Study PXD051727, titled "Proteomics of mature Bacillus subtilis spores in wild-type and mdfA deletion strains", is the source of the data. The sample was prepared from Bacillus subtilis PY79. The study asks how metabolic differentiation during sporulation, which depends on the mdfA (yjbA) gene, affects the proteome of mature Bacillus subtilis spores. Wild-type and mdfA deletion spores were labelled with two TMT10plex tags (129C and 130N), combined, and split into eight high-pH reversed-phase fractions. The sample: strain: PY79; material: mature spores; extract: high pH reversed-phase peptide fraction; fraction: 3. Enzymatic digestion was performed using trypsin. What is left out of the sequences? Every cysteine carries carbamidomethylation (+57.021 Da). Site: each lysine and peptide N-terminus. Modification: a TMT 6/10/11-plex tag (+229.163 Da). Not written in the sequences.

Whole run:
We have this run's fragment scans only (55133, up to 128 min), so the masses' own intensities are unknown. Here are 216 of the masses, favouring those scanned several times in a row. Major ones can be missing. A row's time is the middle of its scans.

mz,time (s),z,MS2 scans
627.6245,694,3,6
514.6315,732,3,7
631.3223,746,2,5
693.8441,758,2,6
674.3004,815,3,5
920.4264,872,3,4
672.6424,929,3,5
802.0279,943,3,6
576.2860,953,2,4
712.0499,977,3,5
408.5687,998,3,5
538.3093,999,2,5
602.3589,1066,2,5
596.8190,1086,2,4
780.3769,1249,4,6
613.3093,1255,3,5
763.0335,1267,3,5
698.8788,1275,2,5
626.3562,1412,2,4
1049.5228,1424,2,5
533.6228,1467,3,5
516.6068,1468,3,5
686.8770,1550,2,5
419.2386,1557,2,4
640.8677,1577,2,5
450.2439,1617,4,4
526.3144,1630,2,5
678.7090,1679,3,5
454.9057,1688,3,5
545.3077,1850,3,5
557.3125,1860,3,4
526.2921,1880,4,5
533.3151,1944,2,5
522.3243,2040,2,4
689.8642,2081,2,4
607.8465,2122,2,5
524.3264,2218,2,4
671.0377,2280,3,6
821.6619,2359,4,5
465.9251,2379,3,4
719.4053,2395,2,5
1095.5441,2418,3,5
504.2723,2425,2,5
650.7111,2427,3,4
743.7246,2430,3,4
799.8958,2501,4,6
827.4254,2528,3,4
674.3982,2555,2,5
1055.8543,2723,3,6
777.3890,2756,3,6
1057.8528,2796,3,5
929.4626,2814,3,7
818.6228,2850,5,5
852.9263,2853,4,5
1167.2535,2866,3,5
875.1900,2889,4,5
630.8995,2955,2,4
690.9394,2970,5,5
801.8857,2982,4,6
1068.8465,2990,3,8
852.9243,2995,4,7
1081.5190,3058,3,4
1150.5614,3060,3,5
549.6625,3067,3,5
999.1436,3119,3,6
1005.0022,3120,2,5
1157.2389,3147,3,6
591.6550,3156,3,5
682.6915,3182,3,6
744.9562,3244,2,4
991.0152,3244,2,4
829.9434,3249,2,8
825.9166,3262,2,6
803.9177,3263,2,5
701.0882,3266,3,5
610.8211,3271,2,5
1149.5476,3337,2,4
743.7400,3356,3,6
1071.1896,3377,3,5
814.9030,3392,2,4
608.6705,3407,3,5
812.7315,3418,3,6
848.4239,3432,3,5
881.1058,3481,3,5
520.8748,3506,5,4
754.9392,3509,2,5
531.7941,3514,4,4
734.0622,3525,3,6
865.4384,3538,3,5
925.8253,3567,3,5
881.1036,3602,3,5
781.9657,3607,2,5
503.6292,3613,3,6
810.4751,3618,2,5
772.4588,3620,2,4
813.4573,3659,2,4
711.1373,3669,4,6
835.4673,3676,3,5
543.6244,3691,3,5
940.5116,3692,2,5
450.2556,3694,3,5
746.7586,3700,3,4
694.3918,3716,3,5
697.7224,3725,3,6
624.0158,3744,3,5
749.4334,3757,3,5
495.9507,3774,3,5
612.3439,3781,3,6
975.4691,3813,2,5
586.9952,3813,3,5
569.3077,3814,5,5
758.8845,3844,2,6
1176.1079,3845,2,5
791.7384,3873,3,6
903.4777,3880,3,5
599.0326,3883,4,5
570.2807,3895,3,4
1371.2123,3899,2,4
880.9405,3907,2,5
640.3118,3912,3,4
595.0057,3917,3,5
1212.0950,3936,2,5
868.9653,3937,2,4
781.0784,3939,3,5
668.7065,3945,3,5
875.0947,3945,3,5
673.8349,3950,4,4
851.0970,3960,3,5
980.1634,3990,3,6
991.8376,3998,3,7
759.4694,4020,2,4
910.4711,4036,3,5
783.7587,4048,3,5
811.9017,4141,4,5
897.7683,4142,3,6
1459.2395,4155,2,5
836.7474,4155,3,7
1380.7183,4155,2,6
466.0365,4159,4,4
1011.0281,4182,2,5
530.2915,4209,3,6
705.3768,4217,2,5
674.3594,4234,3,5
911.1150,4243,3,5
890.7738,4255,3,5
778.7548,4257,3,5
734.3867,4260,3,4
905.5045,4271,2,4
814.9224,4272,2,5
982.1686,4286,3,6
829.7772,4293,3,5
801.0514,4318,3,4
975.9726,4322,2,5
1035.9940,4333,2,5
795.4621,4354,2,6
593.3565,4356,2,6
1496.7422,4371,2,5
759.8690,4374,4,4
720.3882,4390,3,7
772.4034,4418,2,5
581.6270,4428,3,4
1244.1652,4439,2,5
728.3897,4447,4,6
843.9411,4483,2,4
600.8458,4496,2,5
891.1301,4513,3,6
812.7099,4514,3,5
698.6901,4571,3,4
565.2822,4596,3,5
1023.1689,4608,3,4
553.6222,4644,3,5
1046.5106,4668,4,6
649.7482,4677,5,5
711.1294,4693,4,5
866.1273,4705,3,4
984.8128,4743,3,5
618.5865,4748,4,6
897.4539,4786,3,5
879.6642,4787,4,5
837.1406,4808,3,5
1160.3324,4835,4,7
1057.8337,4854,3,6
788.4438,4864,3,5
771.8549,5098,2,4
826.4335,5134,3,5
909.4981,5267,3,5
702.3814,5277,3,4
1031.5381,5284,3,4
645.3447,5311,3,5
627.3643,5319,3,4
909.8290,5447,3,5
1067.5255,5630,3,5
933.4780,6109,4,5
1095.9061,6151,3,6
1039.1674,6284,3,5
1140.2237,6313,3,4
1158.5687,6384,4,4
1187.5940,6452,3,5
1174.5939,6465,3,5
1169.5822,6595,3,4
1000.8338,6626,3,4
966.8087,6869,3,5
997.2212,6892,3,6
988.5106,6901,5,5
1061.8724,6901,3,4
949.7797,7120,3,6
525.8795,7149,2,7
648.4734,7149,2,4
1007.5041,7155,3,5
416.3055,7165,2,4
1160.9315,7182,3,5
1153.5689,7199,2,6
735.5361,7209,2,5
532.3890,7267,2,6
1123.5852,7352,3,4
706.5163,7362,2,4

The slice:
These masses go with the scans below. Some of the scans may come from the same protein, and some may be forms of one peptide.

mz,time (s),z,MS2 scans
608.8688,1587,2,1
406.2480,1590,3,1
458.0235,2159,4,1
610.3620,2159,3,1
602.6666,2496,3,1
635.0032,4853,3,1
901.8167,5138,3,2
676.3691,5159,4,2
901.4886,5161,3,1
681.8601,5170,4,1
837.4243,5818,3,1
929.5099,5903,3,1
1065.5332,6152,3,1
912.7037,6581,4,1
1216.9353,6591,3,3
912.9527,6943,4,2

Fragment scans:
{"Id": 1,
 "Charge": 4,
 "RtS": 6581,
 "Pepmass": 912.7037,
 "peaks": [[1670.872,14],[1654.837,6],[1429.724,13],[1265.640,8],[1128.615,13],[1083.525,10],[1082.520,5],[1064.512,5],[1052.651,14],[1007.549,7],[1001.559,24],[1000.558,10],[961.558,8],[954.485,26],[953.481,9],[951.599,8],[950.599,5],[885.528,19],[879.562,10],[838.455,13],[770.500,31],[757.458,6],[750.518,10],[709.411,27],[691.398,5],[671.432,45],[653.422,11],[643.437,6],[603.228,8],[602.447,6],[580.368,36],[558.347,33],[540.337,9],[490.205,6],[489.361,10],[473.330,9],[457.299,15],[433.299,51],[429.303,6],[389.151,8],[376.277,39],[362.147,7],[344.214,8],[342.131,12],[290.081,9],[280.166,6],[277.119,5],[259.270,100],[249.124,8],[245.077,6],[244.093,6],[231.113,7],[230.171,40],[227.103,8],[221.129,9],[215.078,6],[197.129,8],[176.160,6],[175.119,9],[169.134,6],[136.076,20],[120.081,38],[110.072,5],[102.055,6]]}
Annotation: [(376.28, "y1 +K"), (433.30, "y2 +G"), (580.37, "y3 +F"), (709.41, "y4 +E"), (838.46, "y5 +E"), (953.48, "y6 +N(deam)"), (1082.52, "y7 +E"), (344.21, "b1 +N"), (457.30, "b2 +I"), (558.35, "b3 +T"), (671.43, "b4 +I"), (770.50, "b5 +V"), (885.53, "b6 +D"), (1000.56, "b7 +D"), (1128.62, "b8 +Q"), (691.40, "y4-H2O"), (1064.51, "y7-H2O"), (540.34, "b3-H2O"), (653.42, "b4-H2O"), (429.30, "a2"), (643.44, "a4"), (221.13, "int FT-CO"), (231.11, "int FT-H2O"), (244.09, "int DQ"), (245.08, "int EN(deam)"), (249.12, "int FT"), (277.12, "int FE"), (290.08, "int CE"), (389.15, "int CEV"), (102.06, "Imm-E"), (120.08, "Imm-F"), (230.17, "cleaved tag")]
ID: NITIVDDQGNEQLCEVLFTFEN(deam)EEFGK [0.98]
From: UPF0473 protein YrzB (yrzB, O34828)

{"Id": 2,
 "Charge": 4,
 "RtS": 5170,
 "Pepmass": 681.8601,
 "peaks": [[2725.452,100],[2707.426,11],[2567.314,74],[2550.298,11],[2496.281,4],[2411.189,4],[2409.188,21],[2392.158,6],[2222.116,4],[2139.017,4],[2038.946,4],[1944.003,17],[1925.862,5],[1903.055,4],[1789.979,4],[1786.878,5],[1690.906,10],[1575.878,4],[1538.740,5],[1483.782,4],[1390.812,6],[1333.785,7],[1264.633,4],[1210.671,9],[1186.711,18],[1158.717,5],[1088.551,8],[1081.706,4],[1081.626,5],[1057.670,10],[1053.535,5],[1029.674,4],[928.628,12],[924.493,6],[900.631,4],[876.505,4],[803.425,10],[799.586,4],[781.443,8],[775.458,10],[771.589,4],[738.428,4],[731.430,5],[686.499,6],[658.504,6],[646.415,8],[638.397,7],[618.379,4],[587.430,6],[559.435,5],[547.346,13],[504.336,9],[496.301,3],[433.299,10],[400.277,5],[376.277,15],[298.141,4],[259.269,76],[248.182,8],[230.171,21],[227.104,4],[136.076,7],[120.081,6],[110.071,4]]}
Annotation: [(376.28, "y1 +K"), (433.30, "y2 +G"), (504.34, "y3 +A"), (618.38, "y4 +N"), (781.44, "y5 +Y"), (1088.55, "y8 +LGD(na)"), (1538.74, "y12"), (1925.86, "y15 +EEE"), (2038.95, "y16 +L"), (587.43, "b1 +K"), (686.50, "b2 +V"), (799.59, "b3 +L"), (928.63, "b4 +E"), (1057.67, "b5 +E"), (1186.71, "b6 +E"), (1333.79, "b7 +F"), (1944.00, "b13"), (1789.98, "b12-NH3"), (559.44, "a1"), (658.50, "a2"), (771.59, "a3"), (900.63, "a4"), (1029.67, "a5"), (1158.72, "a6"), (120.08, "Imm-F"), (136.08, "Imm-Y"), (230.17, "cleaved tag")]
ID: KVLEEEFSSELGDYNAGK with a sodium ion in place of a proton (+21.982 Da); the site is not settled [0.90]
From: Uncharacterized protein YkzE (ykzE, O31659)

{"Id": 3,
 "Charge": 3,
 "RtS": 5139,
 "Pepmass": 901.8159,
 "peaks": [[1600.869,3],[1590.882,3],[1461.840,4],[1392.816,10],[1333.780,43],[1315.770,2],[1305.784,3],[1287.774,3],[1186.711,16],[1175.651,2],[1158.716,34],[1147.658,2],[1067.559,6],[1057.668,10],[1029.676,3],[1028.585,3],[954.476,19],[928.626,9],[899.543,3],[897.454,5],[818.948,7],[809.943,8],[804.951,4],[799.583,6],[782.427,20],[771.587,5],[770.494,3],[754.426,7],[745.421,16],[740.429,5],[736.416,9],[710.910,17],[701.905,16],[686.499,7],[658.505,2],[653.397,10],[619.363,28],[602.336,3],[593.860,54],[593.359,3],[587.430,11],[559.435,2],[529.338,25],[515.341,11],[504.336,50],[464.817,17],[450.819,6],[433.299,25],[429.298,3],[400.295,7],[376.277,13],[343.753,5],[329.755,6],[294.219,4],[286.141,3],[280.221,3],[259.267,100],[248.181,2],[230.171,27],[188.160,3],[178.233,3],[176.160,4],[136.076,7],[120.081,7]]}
Relative to scan 2, the neutral mass is about 20.99 Da lighter. Shared peaks include that scan's b3, b4, b5, b6, b7, y1, y2 and y3. Moved by the same mass: that scan's y8 to 1067.56.
Annotation: [(376.28, "y1 +K"), (433.30, "y2 +G"), (504.34, "y3 +A"), (619.36, "y4 +N(deam)"), (782.43, "y5 +Y"), (897.45, "y6 +D"), (954.48, "y7 +G"), (1067.56, "y8 +L"), (587.43, "b1 +K"), (294.22, "b1^2"), (686.50, "b2 +V"), (343.75, "b2^2"), (799.58, "b3 +L"), (400.30, "b3^2"), (928.63, "b4 +E"), (464.82, "b4^2"), (1057.67, "b5 +E"), (529.34, "b5^2"), (1186.71, "b6 +E"), (593.86, "b6^2"), (1333.78, "b7 +F"), (710.91, "b8^2 +S"), (754.43, "b9^2 +S"), (818.95, "b10^2 +E"), (602.34, "y4-NH3"), (1315.77, "b7-H2O"), (701.91, "b8-H2O^2"), (745.42, "b9-H2O^2"), (809.94, "b10-H2O^2"), (559.44, "a1"), (658.51, "a2"), (771.59, "a3"), (1029.68, "a5"), (1158.72, "a6"), (1305.78, "a7"), (286.14, "int LGD"), (120.08, "Imm-F"), (136.08, "Imm-Y"), (230.17, "cleaved tag")]
ID: KVLEEEFSSELGDYN(deam)AGK [0.99]
From: Uncharacterized protein YkzE (ykzE, O31659)

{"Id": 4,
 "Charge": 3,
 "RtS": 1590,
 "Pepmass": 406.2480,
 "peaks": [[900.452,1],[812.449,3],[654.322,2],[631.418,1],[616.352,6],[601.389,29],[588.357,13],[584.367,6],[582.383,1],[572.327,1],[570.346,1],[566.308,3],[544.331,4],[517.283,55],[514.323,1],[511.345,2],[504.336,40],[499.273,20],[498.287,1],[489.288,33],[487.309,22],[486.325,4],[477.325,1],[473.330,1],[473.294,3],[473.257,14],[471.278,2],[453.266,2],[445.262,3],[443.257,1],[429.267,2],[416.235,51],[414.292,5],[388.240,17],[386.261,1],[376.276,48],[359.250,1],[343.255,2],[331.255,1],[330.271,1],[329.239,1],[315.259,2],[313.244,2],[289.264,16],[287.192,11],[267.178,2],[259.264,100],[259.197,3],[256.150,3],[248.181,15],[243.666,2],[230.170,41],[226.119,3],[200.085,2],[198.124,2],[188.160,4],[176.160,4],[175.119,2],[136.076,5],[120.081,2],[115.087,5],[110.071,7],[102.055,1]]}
Annotation: [(376.28, "y1 +K"), (504.34, "y2 +Q"), (601.39, "y3 +P"), (287.19, "b1 +G"), (416.24, "b2 +E"), (517.28, "b3 +T"), (616.35, "b4 +V"), (359.25, "y1-NH3"), (486.33, "y2-H2O"), (487.31, "y2-NH3"), (584.37, "y3-NH3"), (499.27, "b3-H2O"), (259.20, "a1"), (388.24, "a2"), (489.29, "a3"), (588.36, "a4"), (198.12, "int PQ-CO"), (226.12, "int PQ"), (102.06, "Imm-E"), (230.17, "cleaved tag")]
ID: GETVPQK [0.98]
From: Protein YloV (yloV, O34751)

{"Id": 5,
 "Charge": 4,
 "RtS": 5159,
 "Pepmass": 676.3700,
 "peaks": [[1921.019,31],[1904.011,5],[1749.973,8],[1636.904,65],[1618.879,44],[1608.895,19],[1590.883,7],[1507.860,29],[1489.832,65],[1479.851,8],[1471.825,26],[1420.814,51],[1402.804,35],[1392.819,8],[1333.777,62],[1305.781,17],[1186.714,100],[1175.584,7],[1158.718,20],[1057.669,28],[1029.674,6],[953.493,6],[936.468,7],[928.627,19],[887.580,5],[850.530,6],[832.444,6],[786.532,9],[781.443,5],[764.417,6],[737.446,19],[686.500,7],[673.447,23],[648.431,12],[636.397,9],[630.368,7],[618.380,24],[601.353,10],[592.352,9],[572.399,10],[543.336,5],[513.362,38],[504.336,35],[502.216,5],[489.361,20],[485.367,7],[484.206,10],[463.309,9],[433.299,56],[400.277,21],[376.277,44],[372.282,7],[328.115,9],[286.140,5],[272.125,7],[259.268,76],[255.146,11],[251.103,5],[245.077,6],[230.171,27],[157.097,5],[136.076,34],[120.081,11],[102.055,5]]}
Against scan 3, the neutral mass is about 0.97 Da lighter. Shared peaks include that scan's b2, b4, b5, b6, b7, y1, y2 and y3. Moved by the same mass: that scan's y4 to 618.38, y5 to 781.44, y7 to 953.49.
Annotation: [(376.28, "y1 +K"), (433.30, "y2 +G"), (504.34, "y3 +A"), (618.38, "y4 +N"), (781.44, "y5 +Y"), (953.49, "y7 +GD"), (686.50, "b2 +KV"), (928.63, "b4 +LE"), (1057.67, "b5 +E"), (1186.71, "b6 +E"), (1333.78, "b7 +F"), (1420.81, "b8 +S"), (1636.90, "b10 +SE"), (1749.97, "b11 +L"), (601.35, "y4-NH3"), (764.42, "y5-NH3"), (936.47, "y7-NH3"), (1402.80, "b8-H2O"), (1489.83, "b9-H2O"), (1618.88, "b10-H2O"), (1904.01, "b13-H2O"), (1029.67, "a5"), (1158.72, "a6"), (1305.78, "a7"), (1392.82, "a8"), (1608.90, "a10"), (286.14, "int LGD"), (102.06, "Imm-E"), (120.08, "Imm-F"), (136.08, "Imm-Y"), (230.17, "cleaved tag")]
ID: KVLEEEFSSELGDYNAGK [0.99]
From: Uncharacterized protein YkzE (ykzE, O31659)

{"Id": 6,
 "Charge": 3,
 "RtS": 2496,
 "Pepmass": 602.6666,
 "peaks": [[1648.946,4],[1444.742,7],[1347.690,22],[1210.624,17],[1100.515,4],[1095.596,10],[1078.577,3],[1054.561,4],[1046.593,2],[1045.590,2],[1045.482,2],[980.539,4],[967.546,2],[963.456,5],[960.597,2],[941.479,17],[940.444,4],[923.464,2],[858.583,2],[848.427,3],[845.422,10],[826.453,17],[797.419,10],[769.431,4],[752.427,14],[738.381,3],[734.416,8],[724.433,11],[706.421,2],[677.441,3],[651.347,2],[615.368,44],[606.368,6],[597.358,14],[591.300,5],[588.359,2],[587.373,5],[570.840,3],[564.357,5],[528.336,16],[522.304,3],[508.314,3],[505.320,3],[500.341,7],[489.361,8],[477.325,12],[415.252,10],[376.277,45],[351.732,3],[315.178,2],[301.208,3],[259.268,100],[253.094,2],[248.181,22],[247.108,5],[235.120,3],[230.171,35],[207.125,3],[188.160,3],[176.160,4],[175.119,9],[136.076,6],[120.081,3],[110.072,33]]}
Annotation: [(376.28, "y1 +K"), (477.33, "y2 +T"), (606.37, "y3 +E"), (769.43, "y4 +Y"), (826.45, "y5 +G"), (941.48, "y6 +N(deam)"), (1054.56, "y7 +L"), (301.21, "b1 +A"), (415.25, "b2 +N"), (528.34, "b3 +L"), (615.37, "b4 +S"), (752.43, "b5 +H"), (980.54, "b7 +LN(deam)"), (588.36, "y3-H2O"), (923.46, "y6-H2O"), (597.36, "b4-H2O"), (734.42, "b5-H2O"), (500.34, "a3"), (587.37, "a4"), (724.43, "a5"), (110.07, "Imm-H"), (136.08, "Imm-Y"), (230.17, "cleaved tag")]
ID: ANLSHLN(deam)GYETK [0.99]
From: Uncharacterized protein YvgK (yvgK, O32207)

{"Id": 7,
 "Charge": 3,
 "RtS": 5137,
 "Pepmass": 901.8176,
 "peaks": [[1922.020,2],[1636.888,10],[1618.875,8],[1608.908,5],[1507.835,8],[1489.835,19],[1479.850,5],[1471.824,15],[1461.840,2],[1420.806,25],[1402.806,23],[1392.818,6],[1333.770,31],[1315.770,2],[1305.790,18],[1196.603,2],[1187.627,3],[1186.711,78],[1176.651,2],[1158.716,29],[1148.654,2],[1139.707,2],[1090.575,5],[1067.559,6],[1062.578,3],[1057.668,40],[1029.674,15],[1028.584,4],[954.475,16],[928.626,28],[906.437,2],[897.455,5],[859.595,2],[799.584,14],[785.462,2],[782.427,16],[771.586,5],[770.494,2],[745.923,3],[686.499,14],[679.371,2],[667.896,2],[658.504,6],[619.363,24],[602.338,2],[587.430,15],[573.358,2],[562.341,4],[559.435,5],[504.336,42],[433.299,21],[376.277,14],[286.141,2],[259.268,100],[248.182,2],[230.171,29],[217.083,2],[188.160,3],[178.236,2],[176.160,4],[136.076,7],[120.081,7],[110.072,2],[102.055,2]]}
Same precursor as scan 3 and at about the same time. Shared peaks include that scan's y1, y2, y3, y4, y5, y6, y7 and y8.
Annotation: [(376.28, "y1 +K"), (433.30, "y2 +G"), (504.34, "y3 +A"), (619.36, "y4 +N(deam)"), (782.43, "y5 +Y"), (897.46, "y6 +D"), (954.48, "y7 +G"), (1067.56, "y8 +L"), (1196.60, "y9 +E"), (587.43, "b1 +K"), (686.50, "b2 +V"), (799.58, "b3 +L"), (928.63, "b4 +E"), (1057.67, "b5 +E"), (1186.71, "b6 +E"), (1333.77, "b7 +F"), (1420.81, "b8 +S"), (1507.84, "b9 +S"), (1636.89, "b10 +E"), (1922.02, "b13 +LGD"), (602.34, "y4-NH3"), (1315.77, "b7-H2O"), (1402.81, "b8-H2O"), (1489.84, "b9-H2O"), (1618.88, "b10-H2O"), (559.44, "a1"), (658.50, "a2"), (771.59, "a3"), (1029.67, "a5"), (1158.72, "a6"), (1305.79, "a7"), (1392.82, "a8"), (1479.85, "a9"), (217.08, "int SE"), (286.14, "int LGD"), (102.06, "Imm-E"), (120.08, "Imm-F"), (136.08, "Imm-Y"), (230.17, "cleaved tag")]
ID: KVLEEEFSSELGDYN(deam)AGK [0.99]
From: Uncharacterized protein YkzE (ykzE, O31659)

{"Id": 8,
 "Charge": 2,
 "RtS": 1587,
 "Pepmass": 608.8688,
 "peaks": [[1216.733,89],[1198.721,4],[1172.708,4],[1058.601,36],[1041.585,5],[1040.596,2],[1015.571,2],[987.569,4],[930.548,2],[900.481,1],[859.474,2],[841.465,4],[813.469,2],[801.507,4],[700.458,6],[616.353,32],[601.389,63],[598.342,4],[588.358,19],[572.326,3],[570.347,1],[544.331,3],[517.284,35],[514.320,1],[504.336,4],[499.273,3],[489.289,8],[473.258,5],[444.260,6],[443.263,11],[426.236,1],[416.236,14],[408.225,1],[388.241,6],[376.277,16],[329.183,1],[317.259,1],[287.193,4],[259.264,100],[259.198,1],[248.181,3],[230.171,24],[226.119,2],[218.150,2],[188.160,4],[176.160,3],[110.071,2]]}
The same neutral mass as scan 4, at another charge and at about the same time. Recurring here: scan 4's b1, b2, b3, b4, y1, y2 and y3.
Annotation: [(376.28, "y1 +K"), (504.34, "y2 +Q"), (601.39, "y3 +P"), (700.46, "y4 +V"), (801.51, "y5 +T"), (930.55, "y6 +E"), (287.19, "b1 +G"), (416.24, "b2 +E"), (517.28, "b3 +T"), (616.35, "b4 +V"), (841.47, "b6 +PQ"), (499.27, "b3-H2O"), (598.34, "b4-H2O"), (259.20, "a1"), (388.24, "a2"), (489.29, "a3"), (588.36, "a4"), (813.47, "a6"), (1216.73, "precursor"), (426.24, "int TVPQ"), (230.17, "cleaved tag")]
ID: GETVPQK [0.99]
From: Protein YloV (yloV, O34751)

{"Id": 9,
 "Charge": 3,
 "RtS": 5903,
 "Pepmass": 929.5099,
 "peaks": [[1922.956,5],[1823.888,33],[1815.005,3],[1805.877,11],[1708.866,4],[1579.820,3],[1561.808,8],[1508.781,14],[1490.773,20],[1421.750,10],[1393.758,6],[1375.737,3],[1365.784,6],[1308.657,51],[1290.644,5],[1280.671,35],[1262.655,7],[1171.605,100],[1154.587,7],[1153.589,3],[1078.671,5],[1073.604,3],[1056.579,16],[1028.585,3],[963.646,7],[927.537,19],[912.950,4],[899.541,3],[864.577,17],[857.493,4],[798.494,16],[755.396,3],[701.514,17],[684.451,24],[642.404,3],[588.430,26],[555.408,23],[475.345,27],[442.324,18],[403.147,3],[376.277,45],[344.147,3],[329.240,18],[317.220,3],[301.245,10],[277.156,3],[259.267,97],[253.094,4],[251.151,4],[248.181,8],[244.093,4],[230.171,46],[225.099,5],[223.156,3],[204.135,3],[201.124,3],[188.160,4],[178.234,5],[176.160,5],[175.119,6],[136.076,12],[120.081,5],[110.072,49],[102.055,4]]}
Annotation: [(376.28, "y1 +K"), (475.35, "y2 +V"), (588.43, "y3 +L"), (701.51, "y4 +L"), (864.58, "y5 +Y"), (963.65, "y6 +V"), (1078.67, "y7 +D"), (1365.78, "y10 +SAE"), (329.24, "b1 +V"), (442.32, "b2 +L"), (555.41, "b3 +L"), (684.45, "b4 +E"), (798.49, "b5 +N"), (927.54, "b6 +E"), (1056.58, "b7 +E"), (1171.61, "b8 +D"), (1308.66, "b9 +H"), (1421.75, "b10 +L"), (1508.78, "b11 +S"), (1579.82, "b12 +A"), (1708.87, "b13 +E"), (1823.89, "b14 +D"), (1922.96, "b15 +V"), (1153.59, "b8-H2O"), (1154.59, "b8-NH3"), (1290.64, "b9-H2O"), (1490.77, "b11-H2O"), (1561.81, "b12-H2O"), (1805.88, "b14-H2O"), (301.25, "a1"), (899.54, "a6"), (1028.59, "a7"), (1280.67, "a9"), (1393.76, "a10"), (201.12, "int LS"), (223.16, "int HL-CO"), (225.10, "int DH-CO"), (244.09, "int EN"), (251.15, "int HL"), (253.09, "int DH"), (277.16, "int YL"), (344.15, "int EDV"), (403.15, "int SAED"), (102.06, "Imm-E"), (110.07, "Imm-H"), (136.08, "Imm-Y"), (230.17, "cleaved tag")]
ID: VLLENEEDHLSAEDVYLLVK [0.99]
From: Ferric uptake regulation protein (fur, P54574)

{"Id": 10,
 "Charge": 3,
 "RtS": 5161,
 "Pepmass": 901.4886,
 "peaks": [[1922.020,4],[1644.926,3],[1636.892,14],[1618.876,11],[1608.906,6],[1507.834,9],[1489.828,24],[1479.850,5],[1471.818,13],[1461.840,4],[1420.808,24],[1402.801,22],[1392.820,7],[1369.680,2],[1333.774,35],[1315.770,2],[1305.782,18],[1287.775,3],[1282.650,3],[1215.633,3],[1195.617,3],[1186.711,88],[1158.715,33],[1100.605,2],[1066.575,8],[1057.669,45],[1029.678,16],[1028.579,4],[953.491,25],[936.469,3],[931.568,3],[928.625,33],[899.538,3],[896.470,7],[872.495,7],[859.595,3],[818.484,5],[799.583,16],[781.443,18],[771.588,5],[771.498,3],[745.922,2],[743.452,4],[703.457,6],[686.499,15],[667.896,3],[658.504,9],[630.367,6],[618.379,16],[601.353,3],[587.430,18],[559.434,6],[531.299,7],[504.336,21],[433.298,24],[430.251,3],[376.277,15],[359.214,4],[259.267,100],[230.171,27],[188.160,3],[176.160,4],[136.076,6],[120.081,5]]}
Same neutral mass as scan 5, at another charge and at about the same time. Shared peaks include that scan's b8, b10, y1, y2, y3, y4, y5 and y7.
Annotation: [(376.28, "y1 +K"), (433.30, "y2 +G"), (504.34, "y3 +A"), (618.38, "y4 +N"), (781.44, "y5 +Y"), (896.47, "y6 +D"), (953.49, "y7 +G"), (1066.58, "y8 +L"), (1195.62, "y9 +E"), (1282.65, "y10 +S"), (1369.68, "y11 +S"), (587.43, "b1 +K"), (686.50, "b2 +V"), (799.58, "b3 +L"), (928.63, "b4 +E"), (1057.67, "b5 +E"), (1186.71, "b6 +E"), (1333.77, "b7 +F"), (1420.81, "b8 +S"), (1507.83, "b9 +S"), (1636.89, "b10 +E"), (1922.02, "b13 +LGD"), (601.35, "y4-NH3"), (936.47, "y7-NH3"), (1315.77, "b7-H2O"), (1402.80, "b8-H2O"), (1489.83, "b9-H2O"), (1618.88, "b10-H2O"), (559.43, "a1"), (658.50, "a2"), (771.59, "a3"), (1029.68, "a5"), (1158.72, "a6"), (1305.78, "a7"), (1392.82, "a8"), (1479.85, "a9"), (120.08, "Imm-F"), (136.08, "Imm-Y"), (230.17, "cleaved tag")]
ID: KVLEEEFSSELGDYNAGK [0.99]
From: Uncharacterized protein YkzE (ykzE, O31659)

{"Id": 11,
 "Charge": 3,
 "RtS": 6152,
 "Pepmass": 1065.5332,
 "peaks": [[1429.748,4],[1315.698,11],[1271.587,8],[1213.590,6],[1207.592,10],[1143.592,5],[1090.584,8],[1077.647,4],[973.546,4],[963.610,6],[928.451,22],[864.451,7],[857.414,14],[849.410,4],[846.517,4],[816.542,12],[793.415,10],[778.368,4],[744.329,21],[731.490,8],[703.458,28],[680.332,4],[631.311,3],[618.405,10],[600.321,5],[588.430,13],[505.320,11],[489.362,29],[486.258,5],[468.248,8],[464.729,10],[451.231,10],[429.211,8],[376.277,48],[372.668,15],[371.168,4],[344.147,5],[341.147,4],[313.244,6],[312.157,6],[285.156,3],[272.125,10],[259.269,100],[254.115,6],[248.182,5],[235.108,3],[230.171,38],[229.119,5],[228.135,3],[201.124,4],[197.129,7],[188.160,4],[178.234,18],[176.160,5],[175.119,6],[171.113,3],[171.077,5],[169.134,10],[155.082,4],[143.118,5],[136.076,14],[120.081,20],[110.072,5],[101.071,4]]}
Annotation: [(376.28, "y1 +K"), (505.32, "y2 +E"), (618.41, "y3 +L"), (731.49, "y4 +L"), (846.52, "y5 +D"), (1090.58, "y7 +DE"), (1315.70, "y9 +PQ"), (1429.75, "y10 +N"), (744.33, "b4"), (857.41, "b5 +L"), (928.45, "b6 +A"), (1271.59, "b9 +LDD"), (680.33, "b4-CH4SO"), (793.42, "b5-CH4SO"), (864.45, "b6-CH4SO"), (1207.59, "b9-CH4SO"), (341.15, "int PQD"), (344.15, "int LDD"), (101.07, "Imm-Q"), (120.08, "Imm-F"), (136.08, "Imm-Y"), (230.17, "cleaved tag")]
ID: M(ox)GYM(ox)LALDDFYAINPQDEDLLEK [0.90]
From: Uncharacterized protein YuxH (yuxH, P14203)

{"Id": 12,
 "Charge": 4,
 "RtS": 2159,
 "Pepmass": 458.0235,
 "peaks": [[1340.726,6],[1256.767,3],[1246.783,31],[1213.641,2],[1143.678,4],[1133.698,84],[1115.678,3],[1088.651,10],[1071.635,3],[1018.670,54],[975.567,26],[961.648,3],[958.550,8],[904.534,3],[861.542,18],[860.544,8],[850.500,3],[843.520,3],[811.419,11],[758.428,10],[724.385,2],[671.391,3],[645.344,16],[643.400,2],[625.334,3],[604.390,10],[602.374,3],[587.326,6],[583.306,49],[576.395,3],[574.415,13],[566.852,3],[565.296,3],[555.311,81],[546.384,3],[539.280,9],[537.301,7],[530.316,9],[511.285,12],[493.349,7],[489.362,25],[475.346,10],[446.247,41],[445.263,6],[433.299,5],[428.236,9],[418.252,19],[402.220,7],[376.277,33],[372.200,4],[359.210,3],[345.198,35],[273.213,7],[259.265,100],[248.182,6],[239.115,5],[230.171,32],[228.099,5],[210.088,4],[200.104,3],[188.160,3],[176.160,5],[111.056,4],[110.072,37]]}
Annotation: [(376.28, "y1 +K"), (489.36, "y2 +I"), (604.39, "y3 +D"), (961.65, "y4 +K"), (1018.67, "y5 +G"), (1133.70, "y6 +D"), (1246.78, "y7 +I"), (345.20, "b1 +D"), (446.25, "b2 +T"), (583.31, "b3 +H"), (811.42, "b5 +ID"), (1340.73, "b8 +GKD"), (1115.68, "y6-H2O"), (428.24, "b2-H2O"), (565.30, "b3-H2O"), (418.25, "a2"), (555.31, "a3"), (239.12, "int TH"), (530.32, "int DGK"), (643.40, "int IDGK"), (645.34, "int DGKD"), (110.07, "Imm-H"), (230.17, "cleaved tag")]
ID: DTHIDGKDIK [0.99]
From: Protein YloV (yloV, O34751)

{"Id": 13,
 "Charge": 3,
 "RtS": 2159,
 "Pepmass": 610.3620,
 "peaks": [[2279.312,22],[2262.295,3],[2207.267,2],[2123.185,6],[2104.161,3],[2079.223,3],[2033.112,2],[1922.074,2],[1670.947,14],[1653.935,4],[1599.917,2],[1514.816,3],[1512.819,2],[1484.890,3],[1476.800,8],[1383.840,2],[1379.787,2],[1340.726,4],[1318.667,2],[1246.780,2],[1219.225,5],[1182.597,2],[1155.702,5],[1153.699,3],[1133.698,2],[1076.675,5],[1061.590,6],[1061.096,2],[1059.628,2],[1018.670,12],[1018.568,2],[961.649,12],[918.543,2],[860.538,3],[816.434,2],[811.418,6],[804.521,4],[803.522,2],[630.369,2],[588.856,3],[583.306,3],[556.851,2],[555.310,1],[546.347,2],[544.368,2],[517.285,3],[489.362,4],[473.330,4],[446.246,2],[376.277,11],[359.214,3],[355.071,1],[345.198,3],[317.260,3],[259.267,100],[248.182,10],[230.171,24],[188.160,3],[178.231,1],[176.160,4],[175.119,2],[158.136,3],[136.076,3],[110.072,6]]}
The same neutral mass as scan 12, at another charge and at about the same time. The peaks in common include that scan's b5, b8, y1, y2, y4, y5, y6 and y7.
Annotation: [(376.28, "y1 +K"), (489.36, "y2 +I"), (961.65, "y4 +KD"), (1018.67, "y5 +G"), (1133.70, "y6 +D"), (1246.78, "y7 +I"), (1383.84, "y8 +H"), (1484.89, "y9 +T"), (345.20, "b1 +D"), (446.25, "b2 +T"), (583.31, "b3 +H"), (811.42, "b5 +ID"), (1340.73, "b8 +GKD"), (555.31, "a3"), (110.07, "Imm-H"), (230.17, "cleaved tag")]
ID: DTHIDGKDIK [0.99]
From: Protein YloV (yloV, O34751)

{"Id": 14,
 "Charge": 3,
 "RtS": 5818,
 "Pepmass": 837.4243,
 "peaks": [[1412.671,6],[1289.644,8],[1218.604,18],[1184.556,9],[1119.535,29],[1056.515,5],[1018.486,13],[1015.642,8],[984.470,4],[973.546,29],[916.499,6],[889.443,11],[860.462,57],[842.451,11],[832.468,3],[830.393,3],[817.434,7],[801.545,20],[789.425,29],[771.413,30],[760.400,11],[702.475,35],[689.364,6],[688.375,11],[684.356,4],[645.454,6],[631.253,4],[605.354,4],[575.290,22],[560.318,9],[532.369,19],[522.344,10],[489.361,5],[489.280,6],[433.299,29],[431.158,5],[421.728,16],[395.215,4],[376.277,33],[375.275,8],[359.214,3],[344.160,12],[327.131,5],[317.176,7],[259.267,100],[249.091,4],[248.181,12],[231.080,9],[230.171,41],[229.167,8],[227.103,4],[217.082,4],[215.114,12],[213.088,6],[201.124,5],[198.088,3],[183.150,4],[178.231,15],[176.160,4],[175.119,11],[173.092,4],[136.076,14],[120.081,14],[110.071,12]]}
Annotation: [(175.12, "y1 +R"), (489.28, "y4 +SLN"), (560.32, "y5 +A"), (689.36, "y6 +E"), (760.40, "y7 +A"), (889.44, "y8 +E"), (1018.49, "y9 +E"), (1119.54, "y10 +T"), (1218.60, "y11 +V"), (1289.64, "y12 +A"), (359.21, "b1 +E"), (575.29, "b3 +TD"), (688.38, "b4 +I"), (789.43, "b5 +T"), (860.46, "b6 +A"), (973.55, "b7 +L"), (771.41, "b5-H2O"), (842.45, "b6-H2O"), (832.47, "a6"), (230.17, "cleaved tag")]
ID: ETDITALM(ox)TAVTEEAEASLNR [0.99]
From: Protein YloV (yloV, O34751)

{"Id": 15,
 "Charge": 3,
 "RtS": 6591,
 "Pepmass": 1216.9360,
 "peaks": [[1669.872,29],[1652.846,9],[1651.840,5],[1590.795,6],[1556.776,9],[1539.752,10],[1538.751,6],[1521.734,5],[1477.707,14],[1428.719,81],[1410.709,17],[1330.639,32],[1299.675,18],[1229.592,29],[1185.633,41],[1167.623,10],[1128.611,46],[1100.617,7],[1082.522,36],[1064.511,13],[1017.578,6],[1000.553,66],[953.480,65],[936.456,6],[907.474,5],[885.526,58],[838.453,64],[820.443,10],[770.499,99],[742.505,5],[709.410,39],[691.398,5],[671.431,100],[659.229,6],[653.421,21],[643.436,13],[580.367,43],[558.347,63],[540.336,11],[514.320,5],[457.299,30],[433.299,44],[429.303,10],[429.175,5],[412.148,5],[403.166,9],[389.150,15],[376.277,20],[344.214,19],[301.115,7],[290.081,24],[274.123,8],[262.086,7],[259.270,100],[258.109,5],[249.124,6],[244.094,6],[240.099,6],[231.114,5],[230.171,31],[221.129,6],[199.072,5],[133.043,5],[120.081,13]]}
Annotation: [(376.28, "y1 +K"), (433.30, "y2 +G"), (580.37, "y3 +F"), (709.41, "y4 +E"), (838.45, "y5 +E"), (953.48, "y6 +N(deam)"), (1082.52, "y7 +E"), (1229.59, "y8 +F"), (1330.64, "y9 +T"), (1477.71, "y10 +F"), (1590.80, "y11 +L"), (344.21, "b1 +N"), (457.30, "b2 +I"), (558.35, "b3 +T"), (671.43, "b4 +I"), (770.50, "b5 +V"), (885.53, "b6 +D"), (1000.55, "b7 +D"), (1128.61, "b8 +Q"), (1185.63, "b9 +G"), (1299.68, "b10 +N"), (1428.72, "b11 +E"), (1556.78, "b12 +Q"), (1669.87, "b13 +L"), (691.40, "y4-H2O"), (820.44, "y5-H2O"), (936.46, "y6-NH3"), (1064.51, "y7-H2O"), (540.34, "b3-H2O"), (653.42, "b4-H2O"), (1167.62, "b9-H2O"), (1410.71, "b11-H2O"), (1539.75, "b12-NH3"), (1651.84, "b13-H2O"), (1652.85, "b13-NH3"), (429.30, "a2"), (643.44, "a4"), (742.51, "a5"), (1100.62, "a8"), (221.13, "int FT-CO"), (231.11, "int FT-H2O"), (240.10, "int EQ-H2O"), (244.09, "int DQ"), (249.12, "int FT"), (258.11, "int EQ"), (262.09, "int CE-CO"), (274.12, "int LC"), (290.08, "int CE"), (301.12, "int DQG"), (389.15, "int CEV"), (403.17, "int LCE"), (429.18, "int QGNE"), (120.08, "Imm-F"), (133.04, "Imm-C(cam)"), (230.17, "cleaved tag")]
ID: NITIVDDQGNEQLCEVLFTFEN(deam)EEFGK via the M+1 peak [0.90]
From: UPF0473 protein YrzB (yrzB, O34828)

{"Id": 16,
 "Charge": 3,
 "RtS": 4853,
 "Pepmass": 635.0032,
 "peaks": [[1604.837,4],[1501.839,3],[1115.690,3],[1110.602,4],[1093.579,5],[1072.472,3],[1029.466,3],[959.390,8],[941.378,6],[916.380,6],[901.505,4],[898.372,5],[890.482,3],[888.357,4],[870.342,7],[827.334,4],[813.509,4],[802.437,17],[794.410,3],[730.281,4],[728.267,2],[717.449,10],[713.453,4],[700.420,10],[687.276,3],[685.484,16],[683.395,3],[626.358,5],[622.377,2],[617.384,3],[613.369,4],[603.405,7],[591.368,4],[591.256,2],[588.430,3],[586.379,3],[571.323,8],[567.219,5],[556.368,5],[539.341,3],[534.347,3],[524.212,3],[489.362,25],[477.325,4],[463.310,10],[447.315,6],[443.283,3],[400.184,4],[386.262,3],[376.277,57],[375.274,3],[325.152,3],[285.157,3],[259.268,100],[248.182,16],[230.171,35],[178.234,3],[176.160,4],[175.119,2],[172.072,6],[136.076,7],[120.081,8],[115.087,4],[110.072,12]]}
Annotation: none made
ID: unidentified

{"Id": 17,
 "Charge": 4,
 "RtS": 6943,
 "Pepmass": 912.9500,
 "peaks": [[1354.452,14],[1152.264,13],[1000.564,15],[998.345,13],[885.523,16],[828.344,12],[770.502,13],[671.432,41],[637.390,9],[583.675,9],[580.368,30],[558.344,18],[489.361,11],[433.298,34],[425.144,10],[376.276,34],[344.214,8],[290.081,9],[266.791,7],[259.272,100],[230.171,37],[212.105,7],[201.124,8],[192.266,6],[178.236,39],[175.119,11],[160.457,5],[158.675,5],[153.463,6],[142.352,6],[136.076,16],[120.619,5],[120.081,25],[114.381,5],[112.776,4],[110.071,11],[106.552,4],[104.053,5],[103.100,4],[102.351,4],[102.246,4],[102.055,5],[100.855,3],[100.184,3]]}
Annotation: [(376.28, "y1 +K"), (433.30, "y2 +G"), (580.37, "y3 +F"), (344.21, "b1 +N"), (558.34, "b3 +IT"), (671.43, "b4 +I"), (770.50, "b5 +V"), (885.52, "b6 +D"), (1000.56, "b7 +D"), (102.06, "Imm-E"), (120.08, "Imm-F"), (230.17, "cleaved tag")]
ID: NITIVDDQGN(deam)EQLCEVLFTFENEEFGK via the M+1 peak [0.55] / NITIVDDQGN(deam)EQLCEVLFTFEN(deam)EEFGK [0.10] / NITIVDDQ(deam)GNEQLCEVLFTFENEEFGK via the M+1 peak [0.10]
From: UPF0473 protein YrzB (yrzB, O34828), if the peptide is right

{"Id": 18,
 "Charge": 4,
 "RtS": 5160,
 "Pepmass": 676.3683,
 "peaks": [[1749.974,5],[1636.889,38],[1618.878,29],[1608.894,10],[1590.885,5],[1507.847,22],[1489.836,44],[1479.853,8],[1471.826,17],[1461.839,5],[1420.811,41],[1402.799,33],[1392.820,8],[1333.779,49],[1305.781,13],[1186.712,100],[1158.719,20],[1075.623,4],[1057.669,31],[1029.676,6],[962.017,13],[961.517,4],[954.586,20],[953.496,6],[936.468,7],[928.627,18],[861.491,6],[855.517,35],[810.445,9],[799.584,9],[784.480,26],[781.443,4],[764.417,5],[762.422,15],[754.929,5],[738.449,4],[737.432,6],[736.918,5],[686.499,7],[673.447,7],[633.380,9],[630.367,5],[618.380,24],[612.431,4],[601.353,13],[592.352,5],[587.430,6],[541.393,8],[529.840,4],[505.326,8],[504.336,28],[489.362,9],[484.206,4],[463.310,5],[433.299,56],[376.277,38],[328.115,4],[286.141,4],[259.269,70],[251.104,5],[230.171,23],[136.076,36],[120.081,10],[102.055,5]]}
Same neutral mass as scan 10, at another charge and at about the same time. Recurring here: that scan's b9, b10, y1, y2, y3, y4, y5 and y7.
Annotation: [(376.28, "y1 +K"), (433.30, "y2 +G"), (504.34, "y3 +A"), (618.38, "y4 +N"), (781.44, "y5 +Y"), (953.50, "y7 +GD"), (587.43, "b1 +K"), (686.50, "b2 +V"), (799.58, "b3 +L"), (928.63, "b4 +E"), (1057.67, "b5 +E"), (1186.71, "b6 +E"), (1333.78, "b7 +F"), (1420.81, "b8 +S"), (1507.85, "b9 +S"), (1636.89, "b10 +E"), (1749.97, "b11 +L"), (961.52, "b13^2 +GD"), (601.35, "y4-NH3"), (764.42, "y5-NH3"), (936.47, "y7-NH3"), (1402.80, "b8-H2O"), (1489.84, "b9-H2O"), (1618.88, "b10-H2O"), (1029.68, "a5"), (1158.72, "a6"), (1305.78, "a7"), (1392.82, "a8"), (1479.85, "a9"), (1608.89, "a10"), (286.14, "int LGD"), (102.06, "Imm-E"), (120.08, "Imm-F"), (136.08, "Imm-Y"), (230.17, "cleaved tag")]
ID: KVLEEEFSSELGDYNAGK [0.99]
From: Uncharacterized protein YkzE (ykzE, O31659)
Probable co-eluting peptide: VLVAGDAVITVEQEK (3+, m/z 677.07): b3 541.39, b4 612.43, y3 633.38, y4 762.42, b6 784.48, b7 855.52, y5 861.49, b8 954.59, y7 1075.62

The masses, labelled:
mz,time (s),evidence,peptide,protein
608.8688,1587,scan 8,GETVPQK,yloV
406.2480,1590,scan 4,GETVPQK,yloV
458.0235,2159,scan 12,DTHIDGKDIK,yloV
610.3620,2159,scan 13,DTHIDGKDIK,yloV
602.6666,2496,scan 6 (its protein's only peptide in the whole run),ANLSHLN(deam)GYETK,yvgK (rests on one peptide)
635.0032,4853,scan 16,unassigned,-
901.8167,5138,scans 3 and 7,KVLEEEFSSELGDYN(deam)AGK,ykzE
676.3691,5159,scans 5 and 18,KVLEEEFSSELGDYNAGK,ykzE
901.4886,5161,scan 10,KVLEEEFSSELGDYNAGK,ykzE
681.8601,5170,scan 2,KVLEEEFSSELGDYNAGK + a sodium ion in place of a proton (+21.982 Da) (site open),ykzE
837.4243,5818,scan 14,ETDITALM(ox)TAVTEEAEASLNR,yloV
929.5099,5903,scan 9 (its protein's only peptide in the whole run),VLLENEEDHLSAEDVYLLVK,fur (rests on one peptide)
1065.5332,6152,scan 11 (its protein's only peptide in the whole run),M(ox)GYM(ox)LALDDFYAINPQDEDLLEK,yuxH (rests on one peptide)
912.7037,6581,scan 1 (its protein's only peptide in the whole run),NITIVDDQGNEQLCEVLFTFEN(deam)EEFGK,yrzB (rests on one peptide)
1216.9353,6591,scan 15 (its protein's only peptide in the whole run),NITIVDDQGNEQLCEVLFTFEN(deam)EEFGK via the M+1 peak,yrzB (rests on one peptide)
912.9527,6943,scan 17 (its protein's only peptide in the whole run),NITIVDDQGN(deam)EQLCEVLFTFENEEFGK via the M+1 peak (uncertain),"yrzB, if the peptide is right (rests on one peptide)"

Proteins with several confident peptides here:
- Scans 4, 8, 12, 13 and 14: 3 peptides of Protein YloV (yloV, O34751). These scans cover residues 151-171, 205-211 and 460-469 of its 553 residues.